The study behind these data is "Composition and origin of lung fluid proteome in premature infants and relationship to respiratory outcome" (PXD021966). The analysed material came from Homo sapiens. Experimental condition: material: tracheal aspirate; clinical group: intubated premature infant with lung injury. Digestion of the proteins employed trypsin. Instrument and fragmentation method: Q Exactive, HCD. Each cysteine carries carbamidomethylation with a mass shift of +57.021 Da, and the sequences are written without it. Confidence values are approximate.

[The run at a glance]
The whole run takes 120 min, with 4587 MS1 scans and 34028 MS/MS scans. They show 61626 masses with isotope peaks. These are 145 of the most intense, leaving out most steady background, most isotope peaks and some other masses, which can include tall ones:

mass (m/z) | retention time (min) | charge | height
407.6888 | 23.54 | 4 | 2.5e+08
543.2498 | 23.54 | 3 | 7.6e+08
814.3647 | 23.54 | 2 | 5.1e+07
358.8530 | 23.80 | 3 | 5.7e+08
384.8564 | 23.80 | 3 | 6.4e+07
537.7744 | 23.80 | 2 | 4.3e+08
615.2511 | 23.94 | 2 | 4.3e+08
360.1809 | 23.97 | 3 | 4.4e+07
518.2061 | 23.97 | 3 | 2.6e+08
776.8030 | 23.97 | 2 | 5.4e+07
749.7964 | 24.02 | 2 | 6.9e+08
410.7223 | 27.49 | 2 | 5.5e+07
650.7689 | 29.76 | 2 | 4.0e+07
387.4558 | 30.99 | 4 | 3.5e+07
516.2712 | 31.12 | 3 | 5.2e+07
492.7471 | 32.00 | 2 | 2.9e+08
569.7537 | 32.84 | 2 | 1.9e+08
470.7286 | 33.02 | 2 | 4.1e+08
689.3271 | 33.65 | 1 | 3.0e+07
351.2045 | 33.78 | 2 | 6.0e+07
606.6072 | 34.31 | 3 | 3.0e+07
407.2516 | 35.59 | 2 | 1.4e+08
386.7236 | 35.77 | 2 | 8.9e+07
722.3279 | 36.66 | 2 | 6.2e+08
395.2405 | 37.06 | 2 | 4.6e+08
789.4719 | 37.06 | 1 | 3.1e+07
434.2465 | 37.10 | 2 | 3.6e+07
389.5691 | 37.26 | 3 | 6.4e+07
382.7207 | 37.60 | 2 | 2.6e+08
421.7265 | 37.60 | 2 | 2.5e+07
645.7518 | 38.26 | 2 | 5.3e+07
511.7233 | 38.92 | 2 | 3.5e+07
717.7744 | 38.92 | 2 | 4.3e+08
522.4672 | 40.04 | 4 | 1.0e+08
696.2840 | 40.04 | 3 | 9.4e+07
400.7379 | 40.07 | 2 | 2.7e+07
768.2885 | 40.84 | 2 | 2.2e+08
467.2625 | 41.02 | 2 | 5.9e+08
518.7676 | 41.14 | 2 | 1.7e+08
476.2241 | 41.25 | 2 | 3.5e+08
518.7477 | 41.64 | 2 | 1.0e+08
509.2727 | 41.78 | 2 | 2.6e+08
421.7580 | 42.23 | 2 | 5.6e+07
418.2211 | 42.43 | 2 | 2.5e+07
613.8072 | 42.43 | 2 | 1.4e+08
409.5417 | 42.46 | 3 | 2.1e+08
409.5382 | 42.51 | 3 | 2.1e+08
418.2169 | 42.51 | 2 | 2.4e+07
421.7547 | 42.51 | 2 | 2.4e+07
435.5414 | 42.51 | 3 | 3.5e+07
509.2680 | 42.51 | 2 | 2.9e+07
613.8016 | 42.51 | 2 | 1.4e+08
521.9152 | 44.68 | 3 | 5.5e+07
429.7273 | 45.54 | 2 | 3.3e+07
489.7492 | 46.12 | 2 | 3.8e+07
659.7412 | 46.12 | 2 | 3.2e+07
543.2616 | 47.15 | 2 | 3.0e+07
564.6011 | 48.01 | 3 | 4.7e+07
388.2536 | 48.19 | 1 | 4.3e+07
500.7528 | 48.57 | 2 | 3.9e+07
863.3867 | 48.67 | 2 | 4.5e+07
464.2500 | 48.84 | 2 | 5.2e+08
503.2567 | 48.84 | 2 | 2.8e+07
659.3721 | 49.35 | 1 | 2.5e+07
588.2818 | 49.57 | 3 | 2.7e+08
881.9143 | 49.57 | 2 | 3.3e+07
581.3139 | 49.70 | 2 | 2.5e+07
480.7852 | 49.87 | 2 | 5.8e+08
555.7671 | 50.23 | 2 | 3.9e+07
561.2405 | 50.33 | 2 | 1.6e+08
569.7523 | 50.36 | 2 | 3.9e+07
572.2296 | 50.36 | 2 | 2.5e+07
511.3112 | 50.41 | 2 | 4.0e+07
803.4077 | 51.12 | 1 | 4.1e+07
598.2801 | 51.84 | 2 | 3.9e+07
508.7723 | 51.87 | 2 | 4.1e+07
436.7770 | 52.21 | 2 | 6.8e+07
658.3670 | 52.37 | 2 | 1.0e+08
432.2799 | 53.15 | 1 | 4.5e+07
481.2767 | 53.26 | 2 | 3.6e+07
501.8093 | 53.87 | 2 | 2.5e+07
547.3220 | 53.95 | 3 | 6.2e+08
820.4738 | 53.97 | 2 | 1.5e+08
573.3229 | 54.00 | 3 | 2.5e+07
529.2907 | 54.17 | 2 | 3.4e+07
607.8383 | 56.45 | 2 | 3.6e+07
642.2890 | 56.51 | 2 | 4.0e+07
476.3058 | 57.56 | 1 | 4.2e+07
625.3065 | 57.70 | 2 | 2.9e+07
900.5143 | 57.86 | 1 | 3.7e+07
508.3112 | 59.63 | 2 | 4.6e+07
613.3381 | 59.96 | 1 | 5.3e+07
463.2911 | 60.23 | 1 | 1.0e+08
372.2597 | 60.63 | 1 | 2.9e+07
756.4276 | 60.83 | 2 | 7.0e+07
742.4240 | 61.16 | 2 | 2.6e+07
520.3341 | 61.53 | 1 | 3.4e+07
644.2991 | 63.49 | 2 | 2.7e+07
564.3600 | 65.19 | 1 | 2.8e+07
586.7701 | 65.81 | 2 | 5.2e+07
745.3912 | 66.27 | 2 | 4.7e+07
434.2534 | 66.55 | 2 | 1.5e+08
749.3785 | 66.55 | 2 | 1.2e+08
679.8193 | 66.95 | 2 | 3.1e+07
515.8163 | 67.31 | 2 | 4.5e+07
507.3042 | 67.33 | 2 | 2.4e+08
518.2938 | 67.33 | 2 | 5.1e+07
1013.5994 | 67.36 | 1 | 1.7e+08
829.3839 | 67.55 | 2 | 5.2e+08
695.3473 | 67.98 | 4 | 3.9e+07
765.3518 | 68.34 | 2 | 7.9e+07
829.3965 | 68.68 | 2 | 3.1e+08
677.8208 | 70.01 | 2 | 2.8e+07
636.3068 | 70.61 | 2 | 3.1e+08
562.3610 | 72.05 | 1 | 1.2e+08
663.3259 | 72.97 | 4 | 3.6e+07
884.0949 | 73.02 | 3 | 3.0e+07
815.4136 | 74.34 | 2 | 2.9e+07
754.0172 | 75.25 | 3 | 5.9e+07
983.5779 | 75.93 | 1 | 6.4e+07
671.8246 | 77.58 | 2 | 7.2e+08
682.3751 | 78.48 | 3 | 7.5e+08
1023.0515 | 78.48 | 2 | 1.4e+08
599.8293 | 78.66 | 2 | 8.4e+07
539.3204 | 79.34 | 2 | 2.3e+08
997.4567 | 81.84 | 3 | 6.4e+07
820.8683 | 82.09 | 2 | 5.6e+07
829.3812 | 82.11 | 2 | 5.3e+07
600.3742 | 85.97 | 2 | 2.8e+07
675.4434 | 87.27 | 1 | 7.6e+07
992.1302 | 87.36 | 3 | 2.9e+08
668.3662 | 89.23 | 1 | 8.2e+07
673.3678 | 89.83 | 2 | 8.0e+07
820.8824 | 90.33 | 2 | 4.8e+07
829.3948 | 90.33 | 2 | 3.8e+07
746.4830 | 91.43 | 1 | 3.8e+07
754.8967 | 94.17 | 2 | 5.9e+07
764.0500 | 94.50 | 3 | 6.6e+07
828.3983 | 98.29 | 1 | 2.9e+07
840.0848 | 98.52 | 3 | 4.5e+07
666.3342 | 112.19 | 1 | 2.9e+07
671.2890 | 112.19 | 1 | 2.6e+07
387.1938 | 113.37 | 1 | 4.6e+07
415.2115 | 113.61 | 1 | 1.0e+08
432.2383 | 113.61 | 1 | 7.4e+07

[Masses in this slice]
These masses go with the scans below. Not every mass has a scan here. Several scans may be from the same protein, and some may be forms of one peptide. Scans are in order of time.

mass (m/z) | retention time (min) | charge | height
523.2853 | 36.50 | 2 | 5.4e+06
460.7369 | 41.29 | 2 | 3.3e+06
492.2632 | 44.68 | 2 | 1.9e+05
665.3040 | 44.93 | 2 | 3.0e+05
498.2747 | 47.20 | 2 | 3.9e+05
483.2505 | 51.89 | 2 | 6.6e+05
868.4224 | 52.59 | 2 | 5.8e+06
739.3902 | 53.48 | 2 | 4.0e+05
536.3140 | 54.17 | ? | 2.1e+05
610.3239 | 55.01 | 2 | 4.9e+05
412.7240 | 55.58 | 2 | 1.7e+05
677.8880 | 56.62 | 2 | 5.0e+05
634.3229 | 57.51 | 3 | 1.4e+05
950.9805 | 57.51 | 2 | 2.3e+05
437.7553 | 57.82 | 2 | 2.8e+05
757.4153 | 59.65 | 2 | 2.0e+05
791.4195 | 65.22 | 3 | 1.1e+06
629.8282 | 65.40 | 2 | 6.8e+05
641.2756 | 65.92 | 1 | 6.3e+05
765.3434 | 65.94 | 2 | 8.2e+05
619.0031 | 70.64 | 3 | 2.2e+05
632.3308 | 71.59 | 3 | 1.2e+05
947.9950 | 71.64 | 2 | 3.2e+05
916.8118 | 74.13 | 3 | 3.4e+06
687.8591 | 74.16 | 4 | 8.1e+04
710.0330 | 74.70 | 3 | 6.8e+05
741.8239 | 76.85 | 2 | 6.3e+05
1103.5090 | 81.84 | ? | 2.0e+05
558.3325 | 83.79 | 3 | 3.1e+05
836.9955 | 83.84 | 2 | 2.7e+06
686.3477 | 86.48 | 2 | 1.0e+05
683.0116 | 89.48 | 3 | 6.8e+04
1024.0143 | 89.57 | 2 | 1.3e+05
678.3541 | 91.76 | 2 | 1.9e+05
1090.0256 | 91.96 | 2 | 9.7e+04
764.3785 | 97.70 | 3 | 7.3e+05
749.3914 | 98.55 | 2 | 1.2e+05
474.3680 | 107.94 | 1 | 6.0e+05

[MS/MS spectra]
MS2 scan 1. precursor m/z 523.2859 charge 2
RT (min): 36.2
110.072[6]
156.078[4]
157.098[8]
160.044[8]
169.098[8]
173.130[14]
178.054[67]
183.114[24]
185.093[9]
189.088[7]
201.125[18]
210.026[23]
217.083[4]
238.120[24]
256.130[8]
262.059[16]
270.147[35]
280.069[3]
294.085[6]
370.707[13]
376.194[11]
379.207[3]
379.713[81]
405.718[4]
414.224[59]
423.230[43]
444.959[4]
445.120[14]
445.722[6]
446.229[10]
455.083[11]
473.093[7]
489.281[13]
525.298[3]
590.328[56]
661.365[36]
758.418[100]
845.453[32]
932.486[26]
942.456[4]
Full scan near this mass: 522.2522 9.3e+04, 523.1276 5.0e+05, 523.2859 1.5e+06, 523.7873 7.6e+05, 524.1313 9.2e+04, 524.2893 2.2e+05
Matched peaks:
376.194  y3 +NSR
489.281  y4 +L
590.328  y5 +T
661.365  y6 +A
758.418  y7 +P
379.713  y7²⁺
845.453  y8 +S
423.230  y8²⁺
932.486  y9 +S
201.125  b2 +LS
370.707  y7-H2O²⁺
414.224  y8-H2O²⁺
183.114  b2-H2O
270.147  b3-H2O
173.130  a2
157.098  SP-CO internal
169.098  PA internal
185.093  SP internal
238.120  SPA-H2O internal
256.130  SPA internal
Ranking:
- LSSPATLNSR | confident, 99%
Protein: Trypsin (P00761, Sus scrofa), a common contaminant

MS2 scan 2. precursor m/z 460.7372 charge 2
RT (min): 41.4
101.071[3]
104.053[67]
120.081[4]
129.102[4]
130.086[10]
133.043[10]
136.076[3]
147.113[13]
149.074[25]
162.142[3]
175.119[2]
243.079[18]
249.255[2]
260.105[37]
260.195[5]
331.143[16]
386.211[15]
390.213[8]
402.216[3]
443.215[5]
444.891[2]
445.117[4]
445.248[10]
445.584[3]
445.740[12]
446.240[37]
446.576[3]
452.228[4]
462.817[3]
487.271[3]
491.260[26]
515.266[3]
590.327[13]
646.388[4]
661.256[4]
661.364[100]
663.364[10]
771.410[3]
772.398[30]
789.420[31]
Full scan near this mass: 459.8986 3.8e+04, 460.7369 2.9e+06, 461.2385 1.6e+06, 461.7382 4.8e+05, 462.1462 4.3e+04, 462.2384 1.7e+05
Matched peaks:
147.113  y1 +K
390.213  y3 +GW
491.260  y4 +T
590.327  y5 +V
661.364  y6 +A
789.420  y7 +Q
260.105  b2 +MQ
331.143  b3 +A
129.102  y1-H2O
130.086  y1-NH3
771.410  y7-H2O
772.398  y7-NH3
386.211  y7-H2O²⁺
243.079  b2-NH3
101.071  imm. Q
104.053  imm. M
Ranking:
- MQAVTGWK | confident, 99%
Protein: Angiotensinogen (AGT, P01019)

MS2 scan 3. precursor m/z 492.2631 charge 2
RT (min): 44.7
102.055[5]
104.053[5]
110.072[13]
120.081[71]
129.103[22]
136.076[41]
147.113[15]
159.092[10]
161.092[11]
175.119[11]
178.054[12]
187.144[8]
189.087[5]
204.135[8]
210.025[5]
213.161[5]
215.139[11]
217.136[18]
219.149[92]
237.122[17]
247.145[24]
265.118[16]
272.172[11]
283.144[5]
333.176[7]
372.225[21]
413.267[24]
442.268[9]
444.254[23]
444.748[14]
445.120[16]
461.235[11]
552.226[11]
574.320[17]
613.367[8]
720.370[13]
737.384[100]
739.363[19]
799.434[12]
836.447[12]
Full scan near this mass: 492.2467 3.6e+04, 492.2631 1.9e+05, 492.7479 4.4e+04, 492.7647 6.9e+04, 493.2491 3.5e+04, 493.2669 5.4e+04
Matched peaks:
147.113  y1 +K
204.135  y2 +G
333.176  y3 +E
461.235  y4 +Q
574.320  y5 +L
737.384  y6 +Y
836.447  y7 +V
247.145  b2 +FV
129.103  y1-H2O
219.149  a2
102.055  imm. E
120.081  imm. F
136.076  imm. Y
Ranking:
- FVYLQEGK | confident, 99%
Protein: Phosphatidylethanolamine-binding protein 4 (PEBP4, Q96S96)

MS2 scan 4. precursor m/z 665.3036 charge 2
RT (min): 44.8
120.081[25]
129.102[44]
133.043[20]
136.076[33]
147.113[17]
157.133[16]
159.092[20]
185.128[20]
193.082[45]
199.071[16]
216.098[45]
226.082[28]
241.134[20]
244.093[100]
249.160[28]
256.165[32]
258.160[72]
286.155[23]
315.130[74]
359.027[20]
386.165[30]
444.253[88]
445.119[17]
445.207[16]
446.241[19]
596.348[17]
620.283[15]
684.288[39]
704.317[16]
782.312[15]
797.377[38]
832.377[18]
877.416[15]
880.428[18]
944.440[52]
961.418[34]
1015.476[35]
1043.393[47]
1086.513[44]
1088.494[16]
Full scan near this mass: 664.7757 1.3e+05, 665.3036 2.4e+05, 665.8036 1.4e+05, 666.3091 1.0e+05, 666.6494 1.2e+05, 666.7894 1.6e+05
Matched peaks:
147.113  y1 +K
684.288  y6
797.377  y7 +L
944.440  y8 +F
1015.476  y9 +A
1086.513  y10 +A
244.093  b2 +NE
315.130  b3 +A
386.165  b4 +A
129.102  y1-H2O
226.082  b2-H2O
216.098  a2
120.081  imm. F
Ranking:
- NEAAFLSM(+15.99)TDSK | confident, 99%
Protein: Pulmonary surfactant-associated protein D (SFTPD, P35247)

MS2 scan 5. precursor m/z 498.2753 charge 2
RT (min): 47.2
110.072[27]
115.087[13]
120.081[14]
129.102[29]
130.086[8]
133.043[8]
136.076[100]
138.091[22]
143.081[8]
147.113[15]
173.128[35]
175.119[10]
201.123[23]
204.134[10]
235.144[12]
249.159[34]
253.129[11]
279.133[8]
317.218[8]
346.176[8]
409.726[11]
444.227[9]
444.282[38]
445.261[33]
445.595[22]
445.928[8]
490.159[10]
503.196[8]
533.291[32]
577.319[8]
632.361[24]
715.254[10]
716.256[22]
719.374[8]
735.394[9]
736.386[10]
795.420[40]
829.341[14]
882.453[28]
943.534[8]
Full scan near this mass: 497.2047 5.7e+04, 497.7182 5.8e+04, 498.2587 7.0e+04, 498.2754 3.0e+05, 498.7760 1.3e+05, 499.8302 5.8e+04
Matched peaks:
147.113  y1 +K
204.134  y2 +G
317.218  y3 +I
533.291  y5 +SE
632.361  y6 +V
795.420  y7 +Y
882.453  y8 +S
201.123  b2 +LS
129.102  y1-H2O
130.086  y1-NH3
346.176  b3-H2O
173.128  a2
136.076  imm. Y
Ranking:
- LSYVSEIGK | confident, 99%
Protein: BPI fold-containing family B member 2 (BPIFB2, Q8N4F0)

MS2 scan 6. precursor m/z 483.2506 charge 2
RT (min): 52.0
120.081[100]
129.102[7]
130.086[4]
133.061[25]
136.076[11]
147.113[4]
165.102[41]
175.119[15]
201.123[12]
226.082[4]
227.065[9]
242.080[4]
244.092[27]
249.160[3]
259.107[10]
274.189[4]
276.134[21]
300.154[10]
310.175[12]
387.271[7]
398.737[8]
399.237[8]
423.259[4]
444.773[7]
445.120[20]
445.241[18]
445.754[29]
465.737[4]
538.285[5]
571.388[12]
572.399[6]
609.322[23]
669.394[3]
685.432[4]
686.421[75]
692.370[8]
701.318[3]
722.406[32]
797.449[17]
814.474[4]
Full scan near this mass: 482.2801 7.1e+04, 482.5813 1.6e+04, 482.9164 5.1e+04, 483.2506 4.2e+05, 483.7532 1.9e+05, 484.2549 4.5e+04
Matched peaks:
147.113  y1 +K
310.175  y2 +Y
423.259  y3 +L
538.285  y4 +D
609.322  y5 +A
722.406  y6 +L
244.092  b2 +DQ
129.102  y1-H2O
130.086  y1-NH3
226.082  b2-H2O
227.065  b2-NH3
300.154  LAD internal
136.076  imm. Y
Ranking:
- DQLADLYK | confident, 99%
Protein: Alpha-enolase (ENO1, P06733)

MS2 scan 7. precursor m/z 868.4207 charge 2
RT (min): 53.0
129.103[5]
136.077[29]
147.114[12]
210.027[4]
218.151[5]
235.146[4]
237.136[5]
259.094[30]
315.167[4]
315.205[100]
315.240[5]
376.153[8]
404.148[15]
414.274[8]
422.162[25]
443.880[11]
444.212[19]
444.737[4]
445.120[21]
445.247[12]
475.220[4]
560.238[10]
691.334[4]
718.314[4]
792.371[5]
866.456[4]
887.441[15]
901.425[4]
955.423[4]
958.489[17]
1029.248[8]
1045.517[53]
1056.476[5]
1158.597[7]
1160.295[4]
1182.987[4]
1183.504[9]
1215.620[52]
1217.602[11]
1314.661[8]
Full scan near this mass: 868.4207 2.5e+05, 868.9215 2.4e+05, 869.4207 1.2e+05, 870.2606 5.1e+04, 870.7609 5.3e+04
Matched peaks:
147.114  y1 +K
218.151  y2 +A
315.205  y3 +P
414.274  y4 +V
887.441  y8
958.489  y9 +A
1045.517  y10 +S
1158.597  y11 +L
1215.620  y12 +G
259.094  b2 +EE
422.162  b3 +Y
691.334  b6 +VGL
129.103  y1-H2O
404.148  b3-H2O
560.238  b5-H2O
136.077  imm. Y
Ranking:
- EEYVGLSANQCAVPAK | confident, 99%
Protein: Trefoil factor 3 (TFF3, Q07654)

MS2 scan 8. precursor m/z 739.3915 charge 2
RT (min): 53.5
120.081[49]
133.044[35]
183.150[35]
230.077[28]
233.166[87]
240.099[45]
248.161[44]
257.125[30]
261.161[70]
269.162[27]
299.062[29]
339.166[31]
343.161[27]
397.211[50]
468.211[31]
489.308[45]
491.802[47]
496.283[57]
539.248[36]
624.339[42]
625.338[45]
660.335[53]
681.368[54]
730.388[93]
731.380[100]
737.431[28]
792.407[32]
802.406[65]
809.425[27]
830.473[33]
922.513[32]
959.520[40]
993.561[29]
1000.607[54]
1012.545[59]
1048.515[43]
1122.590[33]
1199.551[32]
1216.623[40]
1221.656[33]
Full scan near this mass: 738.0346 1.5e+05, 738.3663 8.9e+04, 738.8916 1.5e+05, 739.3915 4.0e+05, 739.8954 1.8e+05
Matched peaks:
269.162  y2 +HL
496.283  y4 +VQ
624.339  y5 +Q
681.368  y6 +G
809.425  y7 +Q
922.513  y8 +L
993.561  y9 +A
1122.590  y10 +E
1221.656  y11 +V
257.125  b2 +QQ
792.407  y7-NH3
240.099  b2-NH3
339.166  b3-NH3
468.211  b4-NH3
539.248  b5-NH3
730.388  parent-H2O²⁺
Ranking:
- QQVEALQGQVQHL | confident, 99%
Protein: Pulmonary surfactant-associated protein D (SFTPD, P35247)

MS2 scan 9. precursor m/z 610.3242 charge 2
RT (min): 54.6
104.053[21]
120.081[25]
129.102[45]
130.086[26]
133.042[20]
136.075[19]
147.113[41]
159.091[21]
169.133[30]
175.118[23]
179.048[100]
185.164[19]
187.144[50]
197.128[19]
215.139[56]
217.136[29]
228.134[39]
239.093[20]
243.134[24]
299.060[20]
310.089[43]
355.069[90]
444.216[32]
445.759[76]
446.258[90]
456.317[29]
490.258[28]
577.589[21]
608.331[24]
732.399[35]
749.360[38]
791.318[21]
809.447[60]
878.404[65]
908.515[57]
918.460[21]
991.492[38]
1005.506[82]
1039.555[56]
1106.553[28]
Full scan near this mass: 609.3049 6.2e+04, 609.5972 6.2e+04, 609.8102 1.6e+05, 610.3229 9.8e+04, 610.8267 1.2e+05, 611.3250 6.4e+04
Matched peaks:
147.113  y1 +K
456.317  y4 +PIV
732.399  y6 +M(+15.99)E
1005.506  y8 +SW
1106.553  y9 +T
215.139  b2 +IT
129.102  y1-H2O
130.086  y1-NH3
197.128  b2-H2O
187.144  a2
104.053  imm. M
159.091  imm. W
Ranking:
- ITSWM(+15.99)EPIVK | confident, 99%
Protein: Phosphatidylethanolamine-binding protein 4 (PEBP4, Q96S96)

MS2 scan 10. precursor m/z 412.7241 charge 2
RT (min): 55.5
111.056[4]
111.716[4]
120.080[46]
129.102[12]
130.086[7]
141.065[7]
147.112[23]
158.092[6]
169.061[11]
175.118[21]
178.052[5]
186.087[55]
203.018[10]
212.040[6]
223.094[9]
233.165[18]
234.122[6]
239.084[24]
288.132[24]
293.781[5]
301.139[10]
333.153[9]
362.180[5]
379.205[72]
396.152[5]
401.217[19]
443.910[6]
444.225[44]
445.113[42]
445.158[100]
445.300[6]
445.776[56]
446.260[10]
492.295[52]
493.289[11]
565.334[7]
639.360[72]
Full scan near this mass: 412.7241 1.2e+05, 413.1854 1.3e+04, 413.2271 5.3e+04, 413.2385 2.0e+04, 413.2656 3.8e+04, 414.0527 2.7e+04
Matched peaks:
175.118  y1 +R
379.205  y3 +GF
492.295  y4 +L
639.360  y5 +F
186.087  b2 +AN
333.153  b3 +F
362.180  y3-NH3
169.061  b2-NH3
158.092  a2
120.080  imm. F
Ranking:
- ANFLGFR | probable, 95%
Protein: Angiotensinogen (AGT, P01019)

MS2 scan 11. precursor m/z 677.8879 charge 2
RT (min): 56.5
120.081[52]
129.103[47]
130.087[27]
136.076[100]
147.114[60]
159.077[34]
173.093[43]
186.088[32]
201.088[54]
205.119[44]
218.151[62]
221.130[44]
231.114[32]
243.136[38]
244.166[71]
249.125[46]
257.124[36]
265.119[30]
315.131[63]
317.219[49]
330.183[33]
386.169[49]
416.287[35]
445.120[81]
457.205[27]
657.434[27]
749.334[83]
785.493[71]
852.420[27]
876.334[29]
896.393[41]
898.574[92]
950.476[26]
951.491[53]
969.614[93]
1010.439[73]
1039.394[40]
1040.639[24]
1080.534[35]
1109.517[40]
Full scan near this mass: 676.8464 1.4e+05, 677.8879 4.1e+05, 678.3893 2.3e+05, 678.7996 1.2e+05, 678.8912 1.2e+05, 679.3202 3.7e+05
Matched peaks:
147.114  y1 +K
218.151  y2 +A
317.219  y3 +V
416.287  y4 +V
657.434  y6 +QL
785.493  y7 +Q
898.574  y8 +L
969.614  y9 +A
1040.639  y10 +A
201.088  b2 +AE
315.131  b3 +N
386.169  b4 +A
457.205  b5 +A
129.103  y1-H2O
130.087  y1-NH3
173.093  a2
257.124  NAA internal
Ranking:
- AENAALQQLVVAK | confident, 99%
Protein: Pulmonary surfactant-associated protein D (SFTPD, P35247)

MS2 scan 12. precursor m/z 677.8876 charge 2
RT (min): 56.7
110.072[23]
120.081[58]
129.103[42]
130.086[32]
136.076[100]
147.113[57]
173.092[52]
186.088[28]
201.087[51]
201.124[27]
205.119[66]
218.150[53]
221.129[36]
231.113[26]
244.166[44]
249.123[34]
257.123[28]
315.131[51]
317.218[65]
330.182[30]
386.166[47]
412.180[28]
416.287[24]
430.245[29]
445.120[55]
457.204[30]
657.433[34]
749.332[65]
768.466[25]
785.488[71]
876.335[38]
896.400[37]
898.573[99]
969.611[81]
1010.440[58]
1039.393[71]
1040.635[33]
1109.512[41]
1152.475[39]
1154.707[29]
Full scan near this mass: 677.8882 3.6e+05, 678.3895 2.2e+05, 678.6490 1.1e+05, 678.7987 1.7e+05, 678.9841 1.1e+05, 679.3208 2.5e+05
The same precursor as scan 11 and at about the same time. Shared peaks include that scan's y1, y2, y3, y4, y6, y7, y8 and y9.
Matched peaks:
147.113  y1 +K
218.150  y2 +A
317.218  y3 +V
416.287  y4 +V
657.433  y6 +QL
785.488  y7 +Q
898.573  y8 +L
969.611  y9 +A
201.087  b2 +AE
315.131  b3 +N
386.166  b4 +A
457.204  b5 +A
129.103  y1-H2O
130.086  y1-NH3
201.124  y2-NH3
768.466  y7-NH3
173.092  a2
186.088  NA internal
257.123  QQ internal
Ranking:
- AENAALQQLVVAK | confident, 99%
Protein: Pulmonary surfactant-associated protein D (SFTPD, P35247)

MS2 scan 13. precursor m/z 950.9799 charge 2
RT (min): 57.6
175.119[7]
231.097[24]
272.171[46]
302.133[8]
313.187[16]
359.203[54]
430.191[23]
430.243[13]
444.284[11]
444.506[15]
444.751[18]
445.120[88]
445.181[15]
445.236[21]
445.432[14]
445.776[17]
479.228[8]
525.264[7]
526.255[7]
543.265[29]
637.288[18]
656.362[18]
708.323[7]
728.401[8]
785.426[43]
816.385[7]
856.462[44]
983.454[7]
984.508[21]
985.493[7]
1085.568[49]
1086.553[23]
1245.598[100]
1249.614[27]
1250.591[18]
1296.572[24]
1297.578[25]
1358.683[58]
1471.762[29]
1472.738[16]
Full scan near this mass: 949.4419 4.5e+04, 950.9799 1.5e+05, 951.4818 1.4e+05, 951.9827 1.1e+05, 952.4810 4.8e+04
Matched peaks:
175.119  y1 +R
272.171  y2 +P
359.203  y3 +S
430.243  y4 +A
728.401  y7 +GQL
785.426  y8 +G
856.462  y9 +A
1085.568  y11 +TQ
1245.598  y12 +C
1358.683  y13 +L
1471.762  y14 +L
231.097  b2 +TE
302.133  b3 +A
430.191  b4 +Q
656.362  b6 +LL
816.385  b7 +C
525.264  b5-H2O
526.255  b5-NH3
313.187  AQL internal
Ranking:
- TEAQLLCTQAGGQLASPR | confident, 99%
Protein: Pulmonary surfactant-associated protein D (SFTPD, P35247)

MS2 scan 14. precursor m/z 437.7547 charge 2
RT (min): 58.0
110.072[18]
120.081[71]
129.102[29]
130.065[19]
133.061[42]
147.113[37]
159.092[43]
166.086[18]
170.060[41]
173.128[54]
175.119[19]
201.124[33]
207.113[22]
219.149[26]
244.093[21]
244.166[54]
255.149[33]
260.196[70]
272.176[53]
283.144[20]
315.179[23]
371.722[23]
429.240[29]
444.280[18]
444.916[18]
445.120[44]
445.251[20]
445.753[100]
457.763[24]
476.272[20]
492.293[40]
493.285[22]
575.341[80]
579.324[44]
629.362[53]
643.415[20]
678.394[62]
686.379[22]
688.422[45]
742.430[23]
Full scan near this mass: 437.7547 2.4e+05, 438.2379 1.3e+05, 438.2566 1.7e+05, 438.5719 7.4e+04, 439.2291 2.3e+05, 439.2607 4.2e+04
Matched peaks:
147.113  y1 +K
260.196  y2 +I
476.272  y4 +TD
575.341  y5 +V
688.422  y6 +L
129.102  y1-H2O
272.176  a2
429.240  parent-NH3²⁺
159.092  imm. W
Ranking:
- WLVTDIK | confident, 99%
Protein: Phosphatidylethanolamine-binding protein 4 (PEBP4, Q96S96)

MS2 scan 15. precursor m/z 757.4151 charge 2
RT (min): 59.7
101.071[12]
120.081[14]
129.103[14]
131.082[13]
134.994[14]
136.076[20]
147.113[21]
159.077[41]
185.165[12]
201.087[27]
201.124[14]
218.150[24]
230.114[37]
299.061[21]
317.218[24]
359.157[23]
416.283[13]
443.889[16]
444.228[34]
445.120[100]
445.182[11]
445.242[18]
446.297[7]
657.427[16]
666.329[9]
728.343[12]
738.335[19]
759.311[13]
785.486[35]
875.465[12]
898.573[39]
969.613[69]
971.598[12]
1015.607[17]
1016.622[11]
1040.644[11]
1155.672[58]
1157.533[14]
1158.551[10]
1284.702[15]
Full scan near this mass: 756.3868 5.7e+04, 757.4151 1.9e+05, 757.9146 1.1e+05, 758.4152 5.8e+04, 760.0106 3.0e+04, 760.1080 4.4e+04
Relative to scan 11, this peptide measures about 159.05 Da heavier. The peaks in common include that scan's y2, y3, y4, y6, y7, y8, y9 and y10.
Matched peaks:
147.113  y1 +K
218.150  y2 +A
317.218  y3 +V
416.283  y4 +V
657.427  y6 +QL
785.486  y7 +Q
898.573  y8 +L
969.613  y9 +A
1040.644  y10 +A
1155.672  y11 +N(+0.98)
1284.702  y12 +E
159.077  b2 +SA
230.114  b3 +A
359.157  b4 +E
129.103  y1-H2O
201.124  y2-NH3
131.082  a2
201.087  AE internal
101.071  imm. Q
Ranking:
- SAAEN(+0.98)AALQQLVVAK | confident, 99%
Protein: Pulmonary surfactant-associated protein D (SFTPD, P35247)

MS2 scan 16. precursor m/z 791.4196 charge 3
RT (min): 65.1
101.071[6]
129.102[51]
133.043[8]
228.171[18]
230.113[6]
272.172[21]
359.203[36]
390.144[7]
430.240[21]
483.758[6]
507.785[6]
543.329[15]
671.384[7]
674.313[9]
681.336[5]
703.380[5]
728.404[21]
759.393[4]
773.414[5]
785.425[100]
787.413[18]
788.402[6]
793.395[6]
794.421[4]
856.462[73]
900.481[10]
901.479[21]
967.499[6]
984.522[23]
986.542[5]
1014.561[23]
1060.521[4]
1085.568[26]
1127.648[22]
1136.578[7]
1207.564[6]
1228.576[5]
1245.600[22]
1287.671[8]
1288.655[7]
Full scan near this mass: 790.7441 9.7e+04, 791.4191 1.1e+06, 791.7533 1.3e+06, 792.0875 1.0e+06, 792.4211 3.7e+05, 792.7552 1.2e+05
Against scan 13, the neutral mass is about 471.29 Da heavier. Recurring here: scan 13's y2, y3, y4, y7, y8, y9, y11 and y12. Shifted by that mass: that scan's b3 to 773.414 (b7 here), b4 to 901.479 (b8 here), b6 to 1127.648 (b10 here), b7 to 1287.671 (b11 here).
Matched peaks:
272.172  y2 +PR
359.203  y3 +S
430.240  y4 +A
543.329  y5 +L
671.384  y6 +Q
728.404  y7 +G
785.425  y8 +G
856.462  y9 +A
984.522  y10 +Q
1085.568  y11 +T
1245.600  y12 +C
228.171  b2 +VK
773.414  b7
901.479  b8 +Q
1014.561  b9 +L
507.785  b9²⁺
1127.648  b10 +L
1287.671  b11 +C
794.421  b14²⁺ +TQA
967.499  y10-NH3
483.758  y10-H2O²⁺
1228.576  y12-NH3
230.113  TQ internal
390.144  CTQ internal
674.313  PFTEAQ internal
101.071  imm. Q
133.043  imm. C(cam)
Ranking:
- VKPFTEAQLLCTQAGGQLASPR | confident, 98%
Protein: Pulmonary surfactant-associated protein D (SFTPD, P35247)

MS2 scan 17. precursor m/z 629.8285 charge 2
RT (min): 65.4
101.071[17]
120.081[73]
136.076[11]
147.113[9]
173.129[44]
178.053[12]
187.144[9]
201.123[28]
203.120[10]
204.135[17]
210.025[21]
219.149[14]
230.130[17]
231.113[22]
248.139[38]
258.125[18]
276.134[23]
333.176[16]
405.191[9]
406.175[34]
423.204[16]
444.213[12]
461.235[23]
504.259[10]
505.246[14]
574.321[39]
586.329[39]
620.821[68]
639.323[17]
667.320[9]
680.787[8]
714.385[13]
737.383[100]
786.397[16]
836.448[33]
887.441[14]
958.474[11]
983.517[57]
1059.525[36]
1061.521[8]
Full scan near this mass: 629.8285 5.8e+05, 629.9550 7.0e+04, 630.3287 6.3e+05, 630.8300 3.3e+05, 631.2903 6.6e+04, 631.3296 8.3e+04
Compared with scan 3, the neutral mass is about 275.13 Da heavier. Shared peaks include scan 3's y1, y2, y3, y4, y5, y6 and y7.
Matched peaks:
147.113  y1 +K
204.135  y2 +G
333.176  y3 +E
461.235  y4 +Q
574.321  y5 +L
737.383  y6 +Y
836.448  y7 +V
983.517  y8 +F
276.134  b2 +QF
423.204  b3 +F
444.213  y4-NH3
258.125  b2-H2O
405.191  b3-H2O
406.175  b3-NH3
504.259  b4-H2O
505.246  b4-NH3
667.320  b5-H2O
101.071  a1
248.139  a2
620.821  parent-H2O²⁺
120.081  imm. F
136.076  imm. Y
Ranking:
- QFFVYLQEGK | confident, 99%
Protein: Phosphatidylethanolamine-binding protein 4 (PEBP4, Q96S96)

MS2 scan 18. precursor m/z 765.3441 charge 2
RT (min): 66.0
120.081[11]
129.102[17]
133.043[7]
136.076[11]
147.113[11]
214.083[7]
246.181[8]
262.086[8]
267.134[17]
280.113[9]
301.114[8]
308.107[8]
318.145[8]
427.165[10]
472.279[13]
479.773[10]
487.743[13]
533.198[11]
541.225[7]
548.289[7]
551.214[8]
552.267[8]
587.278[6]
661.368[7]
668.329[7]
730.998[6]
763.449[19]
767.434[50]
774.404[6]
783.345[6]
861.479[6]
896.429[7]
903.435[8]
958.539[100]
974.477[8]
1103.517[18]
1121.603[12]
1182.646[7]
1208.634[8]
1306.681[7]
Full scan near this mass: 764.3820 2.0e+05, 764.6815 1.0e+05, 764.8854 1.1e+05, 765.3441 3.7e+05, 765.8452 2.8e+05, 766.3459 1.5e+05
Matched peaks:
267.134  y2 +TF
427.165  y3 +C
308.107  b2 +CF
774.404  b6
903.435  b7 +E
974.477  b8 +A
487.743  b8²⁺
1103.517  b9 +E
552.267  b9²⁺
133.043  a1
280.113  a2
668.329  PLQEAE internal
120.081  imm. F
Ranking:
- CFKPLQEAECTF | confident, 99%
Protein: Trefoil factor 3 (TFF3, Q07654)

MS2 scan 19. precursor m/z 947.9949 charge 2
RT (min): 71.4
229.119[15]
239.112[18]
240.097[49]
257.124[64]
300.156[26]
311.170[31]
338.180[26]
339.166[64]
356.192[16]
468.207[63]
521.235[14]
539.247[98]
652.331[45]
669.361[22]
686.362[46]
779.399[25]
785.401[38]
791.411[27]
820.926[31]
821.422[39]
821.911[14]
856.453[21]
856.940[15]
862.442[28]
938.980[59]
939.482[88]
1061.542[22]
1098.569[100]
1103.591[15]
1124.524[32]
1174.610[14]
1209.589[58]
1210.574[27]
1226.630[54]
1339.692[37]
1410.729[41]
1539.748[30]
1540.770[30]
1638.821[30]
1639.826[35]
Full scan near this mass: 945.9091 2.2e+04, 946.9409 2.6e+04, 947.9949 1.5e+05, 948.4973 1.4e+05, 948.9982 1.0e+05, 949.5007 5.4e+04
Relative to scan 8, this peptide measures about 417.21 Da heavier. The peaks in common include scan 8's b2. Moved by the same mass: that scan's y2 to 686.362 (y6 here), y6 to 1098.569 (y10 here), y7 to 1226.630 (y11 here), y8 to 1339.692 (y12 here).
Matched peaks:
686.362  y6
1098.569  y10
1226.630  y11 +Q
1339.692  y12 +L
1410.729  y13 +A
257.124  b2 +QQ
356.192  b3 +V
669.361  b6 +EAL
1209.589  y11-NH3
239.112  b2-H2O
240.097  b2-NH3
338.180  b3-H2O
339.166  b3-NH3
468.207  b4-NH3
539.247  b5-NH3
652.331  b6-NH3
779.399  b7-H2O
785.401  b14-H2O²⁺
820.926  b15-H2O²⁺
821.422  b15-NH3²⁺
856.453  b16-H2O²⁺
856.940  b16-NH3²⁺
938.980  parent-H2O²⁺
939.482  parent-NH3²⁺
229.119  VE internal
300.156  VEA internal
Ranking:
- QQVEALQGQVQHLQAAF | probable, 90%
Protein: Pulmonary surfactant-associated protein D (SFTPD, P35247)

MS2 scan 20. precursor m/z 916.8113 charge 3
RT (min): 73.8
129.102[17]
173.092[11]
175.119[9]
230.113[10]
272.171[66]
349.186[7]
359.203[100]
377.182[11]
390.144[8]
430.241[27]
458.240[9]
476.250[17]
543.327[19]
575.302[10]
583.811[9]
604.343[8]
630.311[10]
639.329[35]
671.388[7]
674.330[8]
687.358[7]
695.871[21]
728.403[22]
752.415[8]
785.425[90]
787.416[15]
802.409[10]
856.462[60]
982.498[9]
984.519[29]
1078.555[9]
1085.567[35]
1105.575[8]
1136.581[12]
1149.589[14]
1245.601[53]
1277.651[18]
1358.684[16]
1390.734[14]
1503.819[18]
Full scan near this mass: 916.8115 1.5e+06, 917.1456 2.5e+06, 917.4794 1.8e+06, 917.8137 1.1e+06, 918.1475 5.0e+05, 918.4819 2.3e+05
Relative to scan 16, the neutral mass is about 376.18 Da heavier. Recurring here: scan 16's y5, y6, y7, y8, y9, y10, y11 and y12. Shifted by that mass, divided by the ion's charge: scan 16's b2 to 604.343 (b6 here), b7 to 1149.589 (b11 here), b8 to 1277.651 (b12 here), b9 to 1390.734 (b13 here), b9²⁺ to 695.871 (b13²⁺ here).
Matched peaks:
175.119  y1 +R
272.171  y2 +P
359.203  y3 +S
430.241  y4 +A
543.327  y5 +L
671.388  y6 +Q
728.403  y7 +G
785.425  y8 +G
856.462  y9 +A
984.519  y10 +Q
1085.567  y11 +T
1245.601  y12 +C
1358.684  y13 +L
173.092  b2 +TA
230.113  b3 +G
377.182  b4 +F
476.250  b5 +V
604.343  b6 +K
1078.555  b10
1149.589  b11 +A
575.302  b11²⁺
1277.651  b12 +Q
639.329  b12²⁺
1390.734  b13 +L
695.871  b13²⁺
1503.819  b14 +L
752.415  b14²⁺
982.498  b18²⁺
458.240  b5-H2O
687.358  b13-NH3²⁺
349.186  a4
390.144  CTQ internal
Ranking:
- TAGFVKPFTEAQLLCTQAGGQLASPR | confident, 99%
Protein: Pulmonary surfactant-associated protein D (SFTPD, P35247)

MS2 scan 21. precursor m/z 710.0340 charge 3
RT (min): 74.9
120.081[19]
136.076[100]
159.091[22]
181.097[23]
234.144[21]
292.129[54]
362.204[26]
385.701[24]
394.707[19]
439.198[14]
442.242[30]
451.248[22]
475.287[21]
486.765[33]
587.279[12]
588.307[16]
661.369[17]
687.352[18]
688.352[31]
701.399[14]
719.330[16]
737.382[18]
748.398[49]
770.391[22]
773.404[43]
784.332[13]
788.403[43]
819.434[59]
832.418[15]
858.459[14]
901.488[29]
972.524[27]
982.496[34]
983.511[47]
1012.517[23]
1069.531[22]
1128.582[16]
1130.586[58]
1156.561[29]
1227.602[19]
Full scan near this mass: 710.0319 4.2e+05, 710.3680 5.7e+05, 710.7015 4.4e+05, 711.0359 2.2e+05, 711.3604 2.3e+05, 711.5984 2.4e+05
Matched peaks:
234.144  y2 +SK
362.204  y3 +Q
475.287  y4 +I
661.369  y5 +W
748.398  y6 +S
819.434  y7 +A
982.496  y8 +Y
1069.531  y9 +S
1156.561  y10 +S
1227.602  y11 +A
687.352  b6
788.403  b7 +T
394.707  b7²⁺
901.488  b8 +L
451.248  b8²⁺
972.524  b9 +A
486.765  b9²⁺
770.391  b7-H2O
385.701  b7-H2O²⁺
442.242  b8-H2O²⁺
1128.582  b11-H2O
136.076  imm. Y
159.091  imm. W
Ranking:
- NRPGVYTLASSYASWIQSK | confident, 99%
Protein: Prostasin (PRSS8, Q16651)

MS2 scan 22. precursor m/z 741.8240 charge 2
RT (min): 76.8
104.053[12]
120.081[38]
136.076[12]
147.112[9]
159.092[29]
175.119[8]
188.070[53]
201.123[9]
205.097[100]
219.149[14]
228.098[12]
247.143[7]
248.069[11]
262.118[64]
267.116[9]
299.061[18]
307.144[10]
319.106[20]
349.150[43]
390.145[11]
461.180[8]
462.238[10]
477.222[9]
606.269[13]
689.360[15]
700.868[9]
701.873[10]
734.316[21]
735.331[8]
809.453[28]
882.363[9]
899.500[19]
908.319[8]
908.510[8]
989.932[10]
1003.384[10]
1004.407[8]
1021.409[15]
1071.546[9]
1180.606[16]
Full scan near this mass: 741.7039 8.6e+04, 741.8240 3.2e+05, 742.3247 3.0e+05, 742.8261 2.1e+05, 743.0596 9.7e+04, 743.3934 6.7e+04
Matched peaks:
205.097  y1 +W
262.118  y2 +G
349.150  y3 +S
462.238  y4 +I
248.069  b2 +SC
319.106  b3 +A
390.145  b4 +A
461.180  b5 +A
908.319  b9
1021.409  b10 +L
201.123  IS internal
159.092  imm. W
Ranking:
- SCAAAGTECLISGW | confident, 99%
Protein: Trypsin (P00761, Sus scrofa), a common contaminant

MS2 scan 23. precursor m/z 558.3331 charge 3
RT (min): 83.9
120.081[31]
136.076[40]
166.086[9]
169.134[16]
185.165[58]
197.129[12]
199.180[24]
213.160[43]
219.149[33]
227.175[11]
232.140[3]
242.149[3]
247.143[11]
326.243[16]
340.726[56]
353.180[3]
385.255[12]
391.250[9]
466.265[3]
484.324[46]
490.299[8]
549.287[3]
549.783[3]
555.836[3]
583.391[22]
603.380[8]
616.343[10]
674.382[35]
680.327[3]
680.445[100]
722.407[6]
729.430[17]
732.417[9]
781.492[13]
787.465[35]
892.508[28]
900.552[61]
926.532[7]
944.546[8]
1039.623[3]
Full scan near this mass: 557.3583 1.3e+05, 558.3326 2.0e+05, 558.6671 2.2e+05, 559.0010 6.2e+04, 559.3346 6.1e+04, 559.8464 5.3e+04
Matched peaks:
385.255  y3 +LPR
484.324  y4 +V
583.391  y5 +V
680.445  y6 +P
340.726  y6²⁺
781.492  y7 +T
391.250  y7²⁺
944.546  y8 +Y
247.143  b2 +FV
616.343  b6
729.430  b7 +L
1039.623  y9-H2O
555.836  y10-H2O²⁺
219.149  a2
169.134  PV-CO internal
185.165  VL-CO internal
197.129  PV internal
213.160  VL internal
242.149  GLA internal
120.081  imm. F
136.076  imm. Y
Ranking:
- FVQGLALYTPVVLPR | confident, 99%
Protein: Angiotensinogen (AGT, P01019)

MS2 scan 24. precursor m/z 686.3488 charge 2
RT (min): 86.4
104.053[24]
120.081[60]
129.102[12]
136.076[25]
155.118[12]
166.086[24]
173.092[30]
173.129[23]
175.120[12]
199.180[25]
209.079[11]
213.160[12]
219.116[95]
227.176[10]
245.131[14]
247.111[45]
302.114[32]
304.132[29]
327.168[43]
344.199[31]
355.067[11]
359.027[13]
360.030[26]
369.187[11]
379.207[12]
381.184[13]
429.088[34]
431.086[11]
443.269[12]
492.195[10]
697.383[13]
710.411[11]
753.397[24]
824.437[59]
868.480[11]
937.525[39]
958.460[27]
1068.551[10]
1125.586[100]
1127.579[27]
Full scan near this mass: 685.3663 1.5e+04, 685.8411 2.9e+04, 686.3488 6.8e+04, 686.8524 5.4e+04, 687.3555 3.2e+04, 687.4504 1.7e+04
Matched peaks:
175.120  y1 +R
379.207  y3 +GF
753.397  y6 +NFL
824.437  y7 +A
937.525  y8 +L
1068.551  y9 +M
1125.586  y10 +G
247.111  b2 +M(+15.99)V
304.132  b3 +G
219.116  a2
245.131  ML internal
104.053  imm. M
120.081  imm. F
Ranking:
- M(+15.99)VGMLANFLGFR | confident, 99%
Protein: Angiotensinogen (AGT, P01019)

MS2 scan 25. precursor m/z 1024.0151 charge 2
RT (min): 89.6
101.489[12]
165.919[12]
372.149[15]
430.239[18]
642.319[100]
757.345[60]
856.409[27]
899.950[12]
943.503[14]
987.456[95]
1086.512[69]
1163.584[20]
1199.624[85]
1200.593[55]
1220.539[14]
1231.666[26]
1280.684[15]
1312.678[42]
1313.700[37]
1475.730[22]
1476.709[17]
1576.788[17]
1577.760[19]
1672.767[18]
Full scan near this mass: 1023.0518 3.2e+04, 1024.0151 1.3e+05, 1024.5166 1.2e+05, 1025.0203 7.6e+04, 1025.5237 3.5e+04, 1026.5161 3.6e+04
Matched peaks:
430.239  y4
642.319  y6 +PD
757.345  y7 +D
856.409  y8 +V
987.456  y9 +M
1086.512  y10 +V
1199.624  y11 +L
1312.678  y12 +I
1475.730  y13 +Y
1576.788  y14 +T
943.503  b10-H2O
Ranking:
- GAVDGATYILVMVDPDAPSR | confident, 99%
Protein: Phosphatidylethanolamine-binding protein 4 (PEBP4, Q96S96)

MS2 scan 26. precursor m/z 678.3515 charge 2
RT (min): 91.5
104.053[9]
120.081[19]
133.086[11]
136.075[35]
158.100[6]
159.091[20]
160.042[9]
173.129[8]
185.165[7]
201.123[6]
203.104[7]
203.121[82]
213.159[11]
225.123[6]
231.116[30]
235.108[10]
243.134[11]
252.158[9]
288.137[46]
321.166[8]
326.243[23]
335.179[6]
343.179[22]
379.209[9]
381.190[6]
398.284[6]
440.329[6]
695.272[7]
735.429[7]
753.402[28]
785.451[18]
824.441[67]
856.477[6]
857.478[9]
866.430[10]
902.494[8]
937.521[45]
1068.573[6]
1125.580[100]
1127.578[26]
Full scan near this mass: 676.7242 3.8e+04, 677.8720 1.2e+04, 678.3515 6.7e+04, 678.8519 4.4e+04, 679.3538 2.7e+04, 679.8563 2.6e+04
Relative to scan 24, the neutral mass is about 15.99 Da lighter. Recurring here: scan 24's y3, y6, y7, y8, y9 and y10. Shifted by that mass: that scan's b2 to 231.116, b3 to 288.137.
Matched peaks:
379.209  y3 +GFR
753.402  y6 +NFL
824.441  y7 +A
937.521  y8 +L
1068.573  y9 +M
1125.580  y10 +G
231.116  b2 +MV
288.137  b3 +G
203.121  a2
104.053  imm. M
120.081  imm. F
Ranking:
- MVGMLANFLGFR | confident, 99%
Protein: Angiotensinogen (AGT, P01019)

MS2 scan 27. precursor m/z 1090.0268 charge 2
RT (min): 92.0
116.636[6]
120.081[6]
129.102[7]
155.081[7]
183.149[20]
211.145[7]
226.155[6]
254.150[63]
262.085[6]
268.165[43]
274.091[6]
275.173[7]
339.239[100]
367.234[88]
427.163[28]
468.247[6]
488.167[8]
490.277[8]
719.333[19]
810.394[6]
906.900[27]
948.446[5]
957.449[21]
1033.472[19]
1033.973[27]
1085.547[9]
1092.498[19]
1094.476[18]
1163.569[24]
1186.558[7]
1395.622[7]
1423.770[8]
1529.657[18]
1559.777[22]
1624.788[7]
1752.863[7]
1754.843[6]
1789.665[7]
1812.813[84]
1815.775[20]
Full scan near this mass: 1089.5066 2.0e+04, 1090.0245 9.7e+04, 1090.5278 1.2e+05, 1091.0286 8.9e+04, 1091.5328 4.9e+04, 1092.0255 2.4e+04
Relative to scan 18, this peptide measures about 649.37 Da heavier. The peaks in common include that scan's y3. Shifted by that mass: scan 18's b6 to 1423.770 (b12 here), b9 to 1752.863 (b15 here).
Matched peaks:
427.163  y3 +CTF
1094.476  y9
1529.657  y12 +CFK
1812.813  y14 +PW
906.900  y14²⁺
1033.472  y17²⁺ +PGV
211.145  b2 +IP
268.165  b3 +G
367.234  b4 +V
810.394  b7 +PWC
957.449  b8 +F
1085.547  b9 +K
1423.770  b12 +PLQ
1752.863  b15 +EAE
948.446  b16-NH3²⁺
183.149  a2
339.239  a4
155.081  PG internal
226.155  KP internal
254.150  PGV internal
262.085  CT internal
468.247  PLQE internal
719.333  PWCFK internal
120.081  imm. F
1033.973  y17²⁺+i
Ranking:
- IPGVPWCFKPLQEAECTF | confident, 99%
Protein: Trefoil factor 3 (TFF3, Q07654)

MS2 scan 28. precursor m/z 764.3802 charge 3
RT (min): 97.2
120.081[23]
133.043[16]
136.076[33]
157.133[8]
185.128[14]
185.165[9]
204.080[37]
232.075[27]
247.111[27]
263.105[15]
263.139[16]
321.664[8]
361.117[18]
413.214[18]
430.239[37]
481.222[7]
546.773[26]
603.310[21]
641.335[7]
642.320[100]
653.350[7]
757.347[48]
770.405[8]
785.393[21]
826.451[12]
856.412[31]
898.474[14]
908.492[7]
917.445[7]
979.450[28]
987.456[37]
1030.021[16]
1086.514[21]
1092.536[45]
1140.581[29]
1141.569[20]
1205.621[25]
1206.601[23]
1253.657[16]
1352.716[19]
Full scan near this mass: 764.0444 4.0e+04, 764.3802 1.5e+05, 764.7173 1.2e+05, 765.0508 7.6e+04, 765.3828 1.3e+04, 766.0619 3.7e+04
Against scan 25, this peptide measures about 244.10 Da heavier. Shared peaks include that scan's y4, y6, y7, y8, y9 and y10.
Matched peaks:
430.239  y4
642.320  y6 +PD
321.664  y6²⁺
757.347  y7 +D
856.412  y8 +V
987.456  y9 +M
1086.514  y10 +V
979.450  b10
1092.536  b11 +I
1205.621  b12 +L
413.214  y4-NH3
120.081  imm. F
136.076  imm. Y
Ranking:
- FPGAVDGATYILVMVDPDAPSR | probable, 90%
Protein: Phosphatidylethanolamine-binding protein 4 (PEBP4, Q96S96)

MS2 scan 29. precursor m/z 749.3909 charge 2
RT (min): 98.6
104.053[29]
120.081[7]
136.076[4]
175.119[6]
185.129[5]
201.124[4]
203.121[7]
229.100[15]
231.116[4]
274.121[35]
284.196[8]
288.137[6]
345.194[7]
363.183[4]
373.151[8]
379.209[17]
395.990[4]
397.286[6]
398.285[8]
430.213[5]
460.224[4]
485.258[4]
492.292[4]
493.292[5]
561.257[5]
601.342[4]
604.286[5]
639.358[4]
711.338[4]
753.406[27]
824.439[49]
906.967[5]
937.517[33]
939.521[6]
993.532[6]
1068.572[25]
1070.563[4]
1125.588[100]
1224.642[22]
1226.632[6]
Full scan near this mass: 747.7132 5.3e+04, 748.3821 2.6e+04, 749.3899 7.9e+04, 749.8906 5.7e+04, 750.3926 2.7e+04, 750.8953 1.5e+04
Compared with scan 26, this peptide measures about 142.08 Da heavier. Shared peaks include scan 26's y3, y6, y7, y8, y9 and y10. Moved by the same mass: that scan's b3 to 430.213 (b5 here).
Matched peaks:
175.119  y1 +R
379.209  y3 +GF
492.292  y4 +L
639.358  y5 +F
753.406  y6 +N
824.439  y7 +A
937.517  y8 +L
1068.572  y9 +M
1125.588  y10 +G
1224.642  y11 +V
274.121  b3 +AAM
430.213  b5 +VG
561.257  b6 +M
185.129  LA internal
203.121  MV-CO internal
231.116  MV internal
288.137  MVG internal
104.053  imm. M
120.081  imm. F
Ranking:
- AAMVGMLANFLGFR | confident, 99%
Protein: Angiotensinogen (AGT, P01019)

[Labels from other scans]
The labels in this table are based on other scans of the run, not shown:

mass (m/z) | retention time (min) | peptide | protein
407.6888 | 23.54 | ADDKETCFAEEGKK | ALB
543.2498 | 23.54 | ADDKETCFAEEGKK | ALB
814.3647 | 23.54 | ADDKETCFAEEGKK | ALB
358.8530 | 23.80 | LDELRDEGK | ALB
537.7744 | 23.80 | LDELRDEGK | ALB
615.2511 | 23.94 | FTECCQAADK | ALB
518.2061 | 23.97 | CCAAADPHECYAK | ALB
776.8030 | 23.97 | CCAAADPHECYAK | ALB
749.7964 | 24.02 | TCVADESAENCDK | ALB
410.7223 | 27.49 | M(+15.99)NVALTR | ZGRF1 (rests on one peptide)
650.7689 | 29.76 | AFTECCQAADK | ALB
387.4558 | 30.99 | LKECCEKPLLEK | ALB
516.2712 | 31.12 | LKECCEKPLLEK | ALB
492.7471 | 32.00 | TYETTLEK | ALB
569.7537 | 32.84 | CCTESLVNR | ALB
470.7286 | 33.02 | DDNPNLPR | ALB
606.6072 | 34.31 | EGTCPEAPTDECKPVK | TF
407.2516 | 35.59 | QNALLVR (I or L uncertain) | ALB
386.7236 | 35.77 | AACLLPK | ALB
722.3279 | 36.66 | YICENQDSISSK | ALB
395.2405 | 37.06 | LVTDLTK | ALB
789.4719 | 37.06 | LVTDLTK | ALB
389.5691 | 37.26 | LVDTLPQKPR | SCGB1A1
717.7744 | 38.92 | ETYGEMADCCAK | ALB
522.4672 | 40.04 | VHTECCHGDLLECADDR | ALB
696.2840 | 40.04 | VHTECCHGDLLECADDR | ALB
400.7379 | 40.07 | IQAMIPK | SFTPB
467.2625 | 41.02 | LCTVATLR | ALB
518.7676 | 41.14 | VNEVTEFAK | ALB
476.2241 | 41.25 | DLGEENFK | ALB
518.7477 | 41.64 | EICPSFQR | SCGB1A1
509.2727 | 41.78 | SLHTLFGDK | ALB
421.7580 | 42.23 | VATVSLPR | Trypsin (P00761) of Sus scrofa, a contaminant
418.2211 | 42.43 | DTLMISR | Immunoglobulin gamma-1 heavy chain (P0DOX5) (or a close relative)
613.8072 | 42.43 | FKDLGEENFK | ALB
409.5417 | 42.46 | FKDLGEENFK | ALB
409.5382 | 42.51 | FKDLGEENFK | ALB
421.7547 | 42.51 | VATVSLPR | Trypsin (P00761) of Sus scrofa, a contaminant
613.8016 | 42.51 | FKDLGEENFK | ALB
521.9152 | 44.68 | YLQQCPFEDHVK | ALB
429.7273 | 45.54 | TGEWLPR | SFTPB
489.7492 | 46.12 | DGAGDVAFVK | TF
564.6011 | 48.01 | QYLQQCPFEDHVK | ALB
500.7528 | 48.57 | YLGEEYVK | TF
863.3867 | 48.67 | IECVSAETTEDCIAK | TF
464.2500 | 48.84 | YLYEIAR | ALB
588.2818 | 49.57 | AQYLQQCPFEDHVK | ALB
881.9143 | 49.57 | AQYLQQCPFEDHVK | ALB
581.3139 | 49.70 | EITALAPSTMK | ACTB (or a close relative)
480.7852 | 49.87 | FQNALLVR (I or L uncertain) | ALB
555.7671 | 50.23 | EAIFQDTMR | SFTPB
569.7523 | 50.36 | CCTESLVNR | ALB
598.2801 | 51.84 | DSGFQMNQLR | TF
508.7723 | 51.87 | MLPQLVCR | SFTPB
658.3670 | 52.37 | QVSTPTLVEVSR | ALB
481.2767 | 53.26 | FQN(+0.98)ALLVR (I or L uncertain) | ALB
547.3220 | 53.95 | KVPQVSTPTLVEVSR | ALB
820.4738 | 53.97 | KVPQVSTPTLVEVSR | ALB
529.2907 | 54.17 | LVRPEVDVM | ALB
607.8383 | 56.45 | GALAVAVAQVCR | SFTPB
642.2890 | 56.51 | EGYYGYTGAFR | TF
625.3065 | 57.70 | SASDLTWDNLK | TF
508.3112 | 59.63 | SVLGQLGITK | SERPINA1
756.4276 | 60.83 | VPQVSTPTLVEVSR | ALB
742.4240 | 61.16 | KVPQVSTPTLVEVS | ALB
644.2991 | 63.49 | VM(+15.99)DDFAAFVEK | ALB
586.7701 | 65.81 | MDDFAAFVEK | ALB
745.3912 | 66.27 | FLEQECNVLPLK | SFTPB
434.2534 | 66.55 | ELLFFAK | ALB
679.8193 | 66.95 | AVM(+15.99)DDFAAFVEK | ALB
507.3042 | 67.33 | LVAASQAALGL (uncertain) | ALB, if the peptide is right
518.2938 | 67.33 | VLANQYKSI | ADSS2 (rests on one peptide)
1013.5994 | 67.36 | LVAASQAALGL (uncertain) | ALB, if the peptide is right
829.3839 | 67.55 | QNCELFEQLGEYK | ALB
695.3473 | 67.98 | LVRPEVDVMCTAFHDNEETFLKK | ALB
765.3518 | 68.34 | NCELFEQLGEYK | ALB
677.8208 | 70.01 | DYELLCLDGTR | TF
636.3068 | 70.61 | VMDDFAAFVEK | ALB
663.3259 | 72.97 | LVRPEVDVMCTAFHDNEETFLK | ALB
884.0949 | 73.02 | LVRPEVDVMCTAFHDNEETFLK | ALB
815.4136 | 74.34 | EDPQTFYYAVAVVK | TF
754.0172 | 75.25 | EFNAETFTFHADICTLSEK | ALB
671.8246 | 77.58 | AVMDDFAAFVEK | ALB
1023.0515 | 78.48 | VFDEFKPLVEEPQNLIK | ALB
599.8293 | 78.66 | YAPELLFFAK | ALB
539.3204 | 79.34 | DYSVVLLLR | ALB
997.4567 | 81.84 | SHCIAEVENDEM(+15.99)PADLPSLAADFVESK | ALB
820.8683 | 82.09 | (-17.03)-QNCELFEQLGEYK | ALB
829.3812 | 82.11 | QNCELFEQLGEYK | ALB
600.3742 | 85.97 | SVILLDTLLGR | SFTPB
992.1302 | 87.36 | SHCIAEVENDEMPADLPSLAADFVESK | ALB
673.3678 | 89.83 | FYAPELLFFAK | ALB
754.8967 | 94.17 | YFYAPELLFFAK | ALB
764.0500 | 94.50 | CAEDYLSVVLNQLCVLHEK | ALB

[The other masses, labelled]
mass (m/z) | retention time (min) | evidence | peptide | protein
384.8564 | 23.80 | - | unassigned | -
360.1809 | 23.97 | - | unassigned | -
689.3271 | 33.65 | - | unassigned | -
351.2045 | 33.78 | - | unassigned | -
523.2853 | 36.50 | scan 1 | LSSPATLNSR | Trypsin (P00761) of Sus scrofa, a contaminant
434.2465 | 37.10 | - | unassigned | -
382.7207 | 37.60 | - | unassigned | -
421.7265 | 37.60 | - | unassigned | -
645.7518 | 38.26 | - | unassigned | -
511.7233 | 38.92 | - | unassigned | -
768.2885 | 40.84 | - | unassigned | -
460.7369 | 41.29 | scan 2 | MQAVTGWK | AGT
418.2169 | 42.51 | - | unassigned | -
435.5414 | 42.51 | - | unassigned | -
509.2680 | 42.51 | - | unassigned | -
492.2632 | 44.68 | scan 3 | FVYLQEGK | PEBP4
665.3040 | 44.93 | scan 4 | NEAAFLSM(+15.99)TDSK | SFTPD
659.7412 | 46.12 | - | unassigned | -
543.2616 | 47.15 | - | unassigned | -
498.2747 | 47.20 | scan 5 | LSYVSEIGK | BPIFB2
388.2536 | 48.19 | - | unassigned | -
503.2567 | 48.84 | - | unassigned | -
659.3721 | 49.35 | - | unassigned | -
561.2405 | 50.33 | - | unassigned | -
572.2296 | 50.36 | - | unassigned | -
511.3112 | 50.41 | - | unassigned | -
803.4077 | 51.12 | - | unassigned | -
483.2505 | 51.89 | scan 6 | DQLADLYK | ENO1
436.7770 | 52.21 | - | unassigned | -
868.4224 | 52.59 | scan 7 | EEYVGLSANQCAVPAK | TFF3
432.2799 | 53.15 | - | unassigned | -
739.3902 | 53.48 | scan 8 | QQVEALQGQVQHL | SFTPD
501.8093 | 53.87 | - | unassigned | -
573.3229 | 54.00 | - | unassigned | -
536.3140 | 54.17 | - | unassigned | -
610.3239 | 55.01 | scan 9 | ITSWM(+15.99)EPIVK | PEBP4
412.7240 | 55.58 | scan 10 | ANFLGFR | AGT
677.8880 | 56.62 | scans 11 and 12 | AENAALQQLVVAK | SFTPD
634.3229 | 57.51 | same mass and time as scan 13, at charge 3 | TEAQLLCTQAGGQLASPR | SFTPD
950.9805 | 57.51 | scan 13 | TEAQLLCTQAGGQLASPR | SFTPD
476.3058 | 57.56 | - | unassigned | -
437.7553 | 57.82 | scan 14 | WLVTDIK | PEBP4
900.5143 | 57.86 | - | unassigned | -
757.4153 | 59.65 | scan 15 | SAAEN(+0.98)AALQQLVVAK | SFTPD
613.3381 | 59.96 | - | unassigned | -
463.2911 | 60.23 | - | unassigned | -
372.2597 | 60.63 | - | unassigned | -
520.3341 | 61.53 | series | probably an ethoxylated polymer, one of a series 44.026 Da apart in neutral mass | -
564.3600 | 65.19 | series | probably an ethoxylated polymer, one of a series 44.026 Da apart in neutral mass | -
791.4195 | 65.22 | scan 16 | VKPFTEAQLLCTQAGGQLASPR | SFTPD
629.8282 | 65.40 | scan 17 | QFFVYLQEGK | PEBP4
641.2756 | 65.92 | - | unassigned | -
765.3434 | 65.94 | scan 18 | CFKPLQEAECTF | TFF3
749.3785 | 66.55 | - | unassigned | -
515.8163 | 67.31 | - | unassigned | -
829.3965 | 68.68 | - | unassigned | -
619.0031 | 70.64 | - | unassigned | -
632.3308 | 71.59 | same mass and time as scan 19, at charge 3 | QQVEALQGQVQHLQAAF | SFTPD
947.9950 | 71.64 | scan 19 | QQVEALQGQVQHLQAAF | SFTPD
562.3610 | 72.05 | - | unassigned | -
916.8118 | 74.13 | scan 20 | TAGFVKPFTEAQLLCTQAGGQLASPR | SFTPD
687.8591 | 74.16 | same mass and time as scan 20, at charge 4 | TAGFVKPFTEAQLLCTQAGGQLASPR | SFTPD
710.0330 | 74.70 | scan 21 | NRPGVYTLASSYASWIQSK | PRSS8
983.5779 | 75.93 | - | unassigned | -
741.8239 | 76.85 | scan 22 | SCAAAGTECLISGW | Trypsin (P00761) of Sus scrofa, a contaminant
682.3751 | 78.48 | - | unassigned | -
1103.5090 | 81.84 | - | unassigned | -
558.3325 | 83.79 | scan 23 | FVQGLALYTPVVLPR | AGT
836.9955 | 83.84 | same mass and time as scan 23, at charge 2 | FVQGLALYTPVVLPR | AGT
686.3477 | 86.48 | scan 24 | M(+15.99)VGMLANFLGFR | AGT
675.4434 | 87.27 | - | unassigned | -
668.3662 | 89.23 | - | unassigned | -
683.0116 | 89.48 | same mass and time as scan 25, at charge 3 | GAVDGATYILVMVDPDAPSR | PEBP4
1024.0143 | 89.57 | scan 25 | GAVDGATYILVMVDPDAPSR | PEBP4
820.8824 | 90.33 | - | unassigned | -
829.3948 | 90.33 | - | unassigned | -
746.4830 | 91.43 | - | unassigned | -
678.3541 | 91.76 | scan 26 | MVGMLANFLGFR | AGT
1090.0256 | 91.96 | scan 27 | IPGVPWCFKPLQEAECTF | TFF3
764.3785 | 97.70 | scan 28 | FPGAVDGATYILVMVDPDAPSR | PEBP4
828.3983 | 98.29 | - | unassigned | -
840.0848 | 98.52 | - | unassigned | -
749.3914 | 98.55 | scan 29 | AAMVGMLANFLGFR | AGT
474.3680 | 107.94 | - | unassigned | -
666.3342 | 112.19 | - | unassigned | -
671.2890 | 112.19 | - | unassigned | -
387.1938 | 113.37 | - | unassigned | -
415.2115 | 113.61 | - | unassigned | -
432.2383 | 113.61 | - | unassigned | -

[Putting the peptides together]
- Scans 1 and 22: 2 peptides of Trypsin (P00761, Sus scrofa), a common contaminant. These scans cover residues 98-107 and 116-129 of its 231 residues.
- Scans 2, 10, 23, 24, 26 and 29: 5 peptides of Angiotensinogen (AGT, P01019). These scans cover residues 94-107, 214-228 and 246-253 of its 476 residues.
- Scans 3, 9, 14, 17, 25 and 28: 6 peptides of Phosphatidylethanolamine-binding protein 4 (PEBP4, Q96S96). These scans cover residues 71-102, 113-119 and 151-160 of its 227 residues.
- Scans 4, 8, 11, 12, 13, 15, 16, 19 and 20: 8 peptides of Pulmonary surfactant-associated protein D (SFTPD, P35247). These scans cover residues 229-245 and 267-319 of its 375 residues.
- Scans 7, 18 and 27: 3 peptides of Trefoil factor 3 (TFF3, Q07654). These scans cover residues 22-37 and 63-80 of its 80 residues.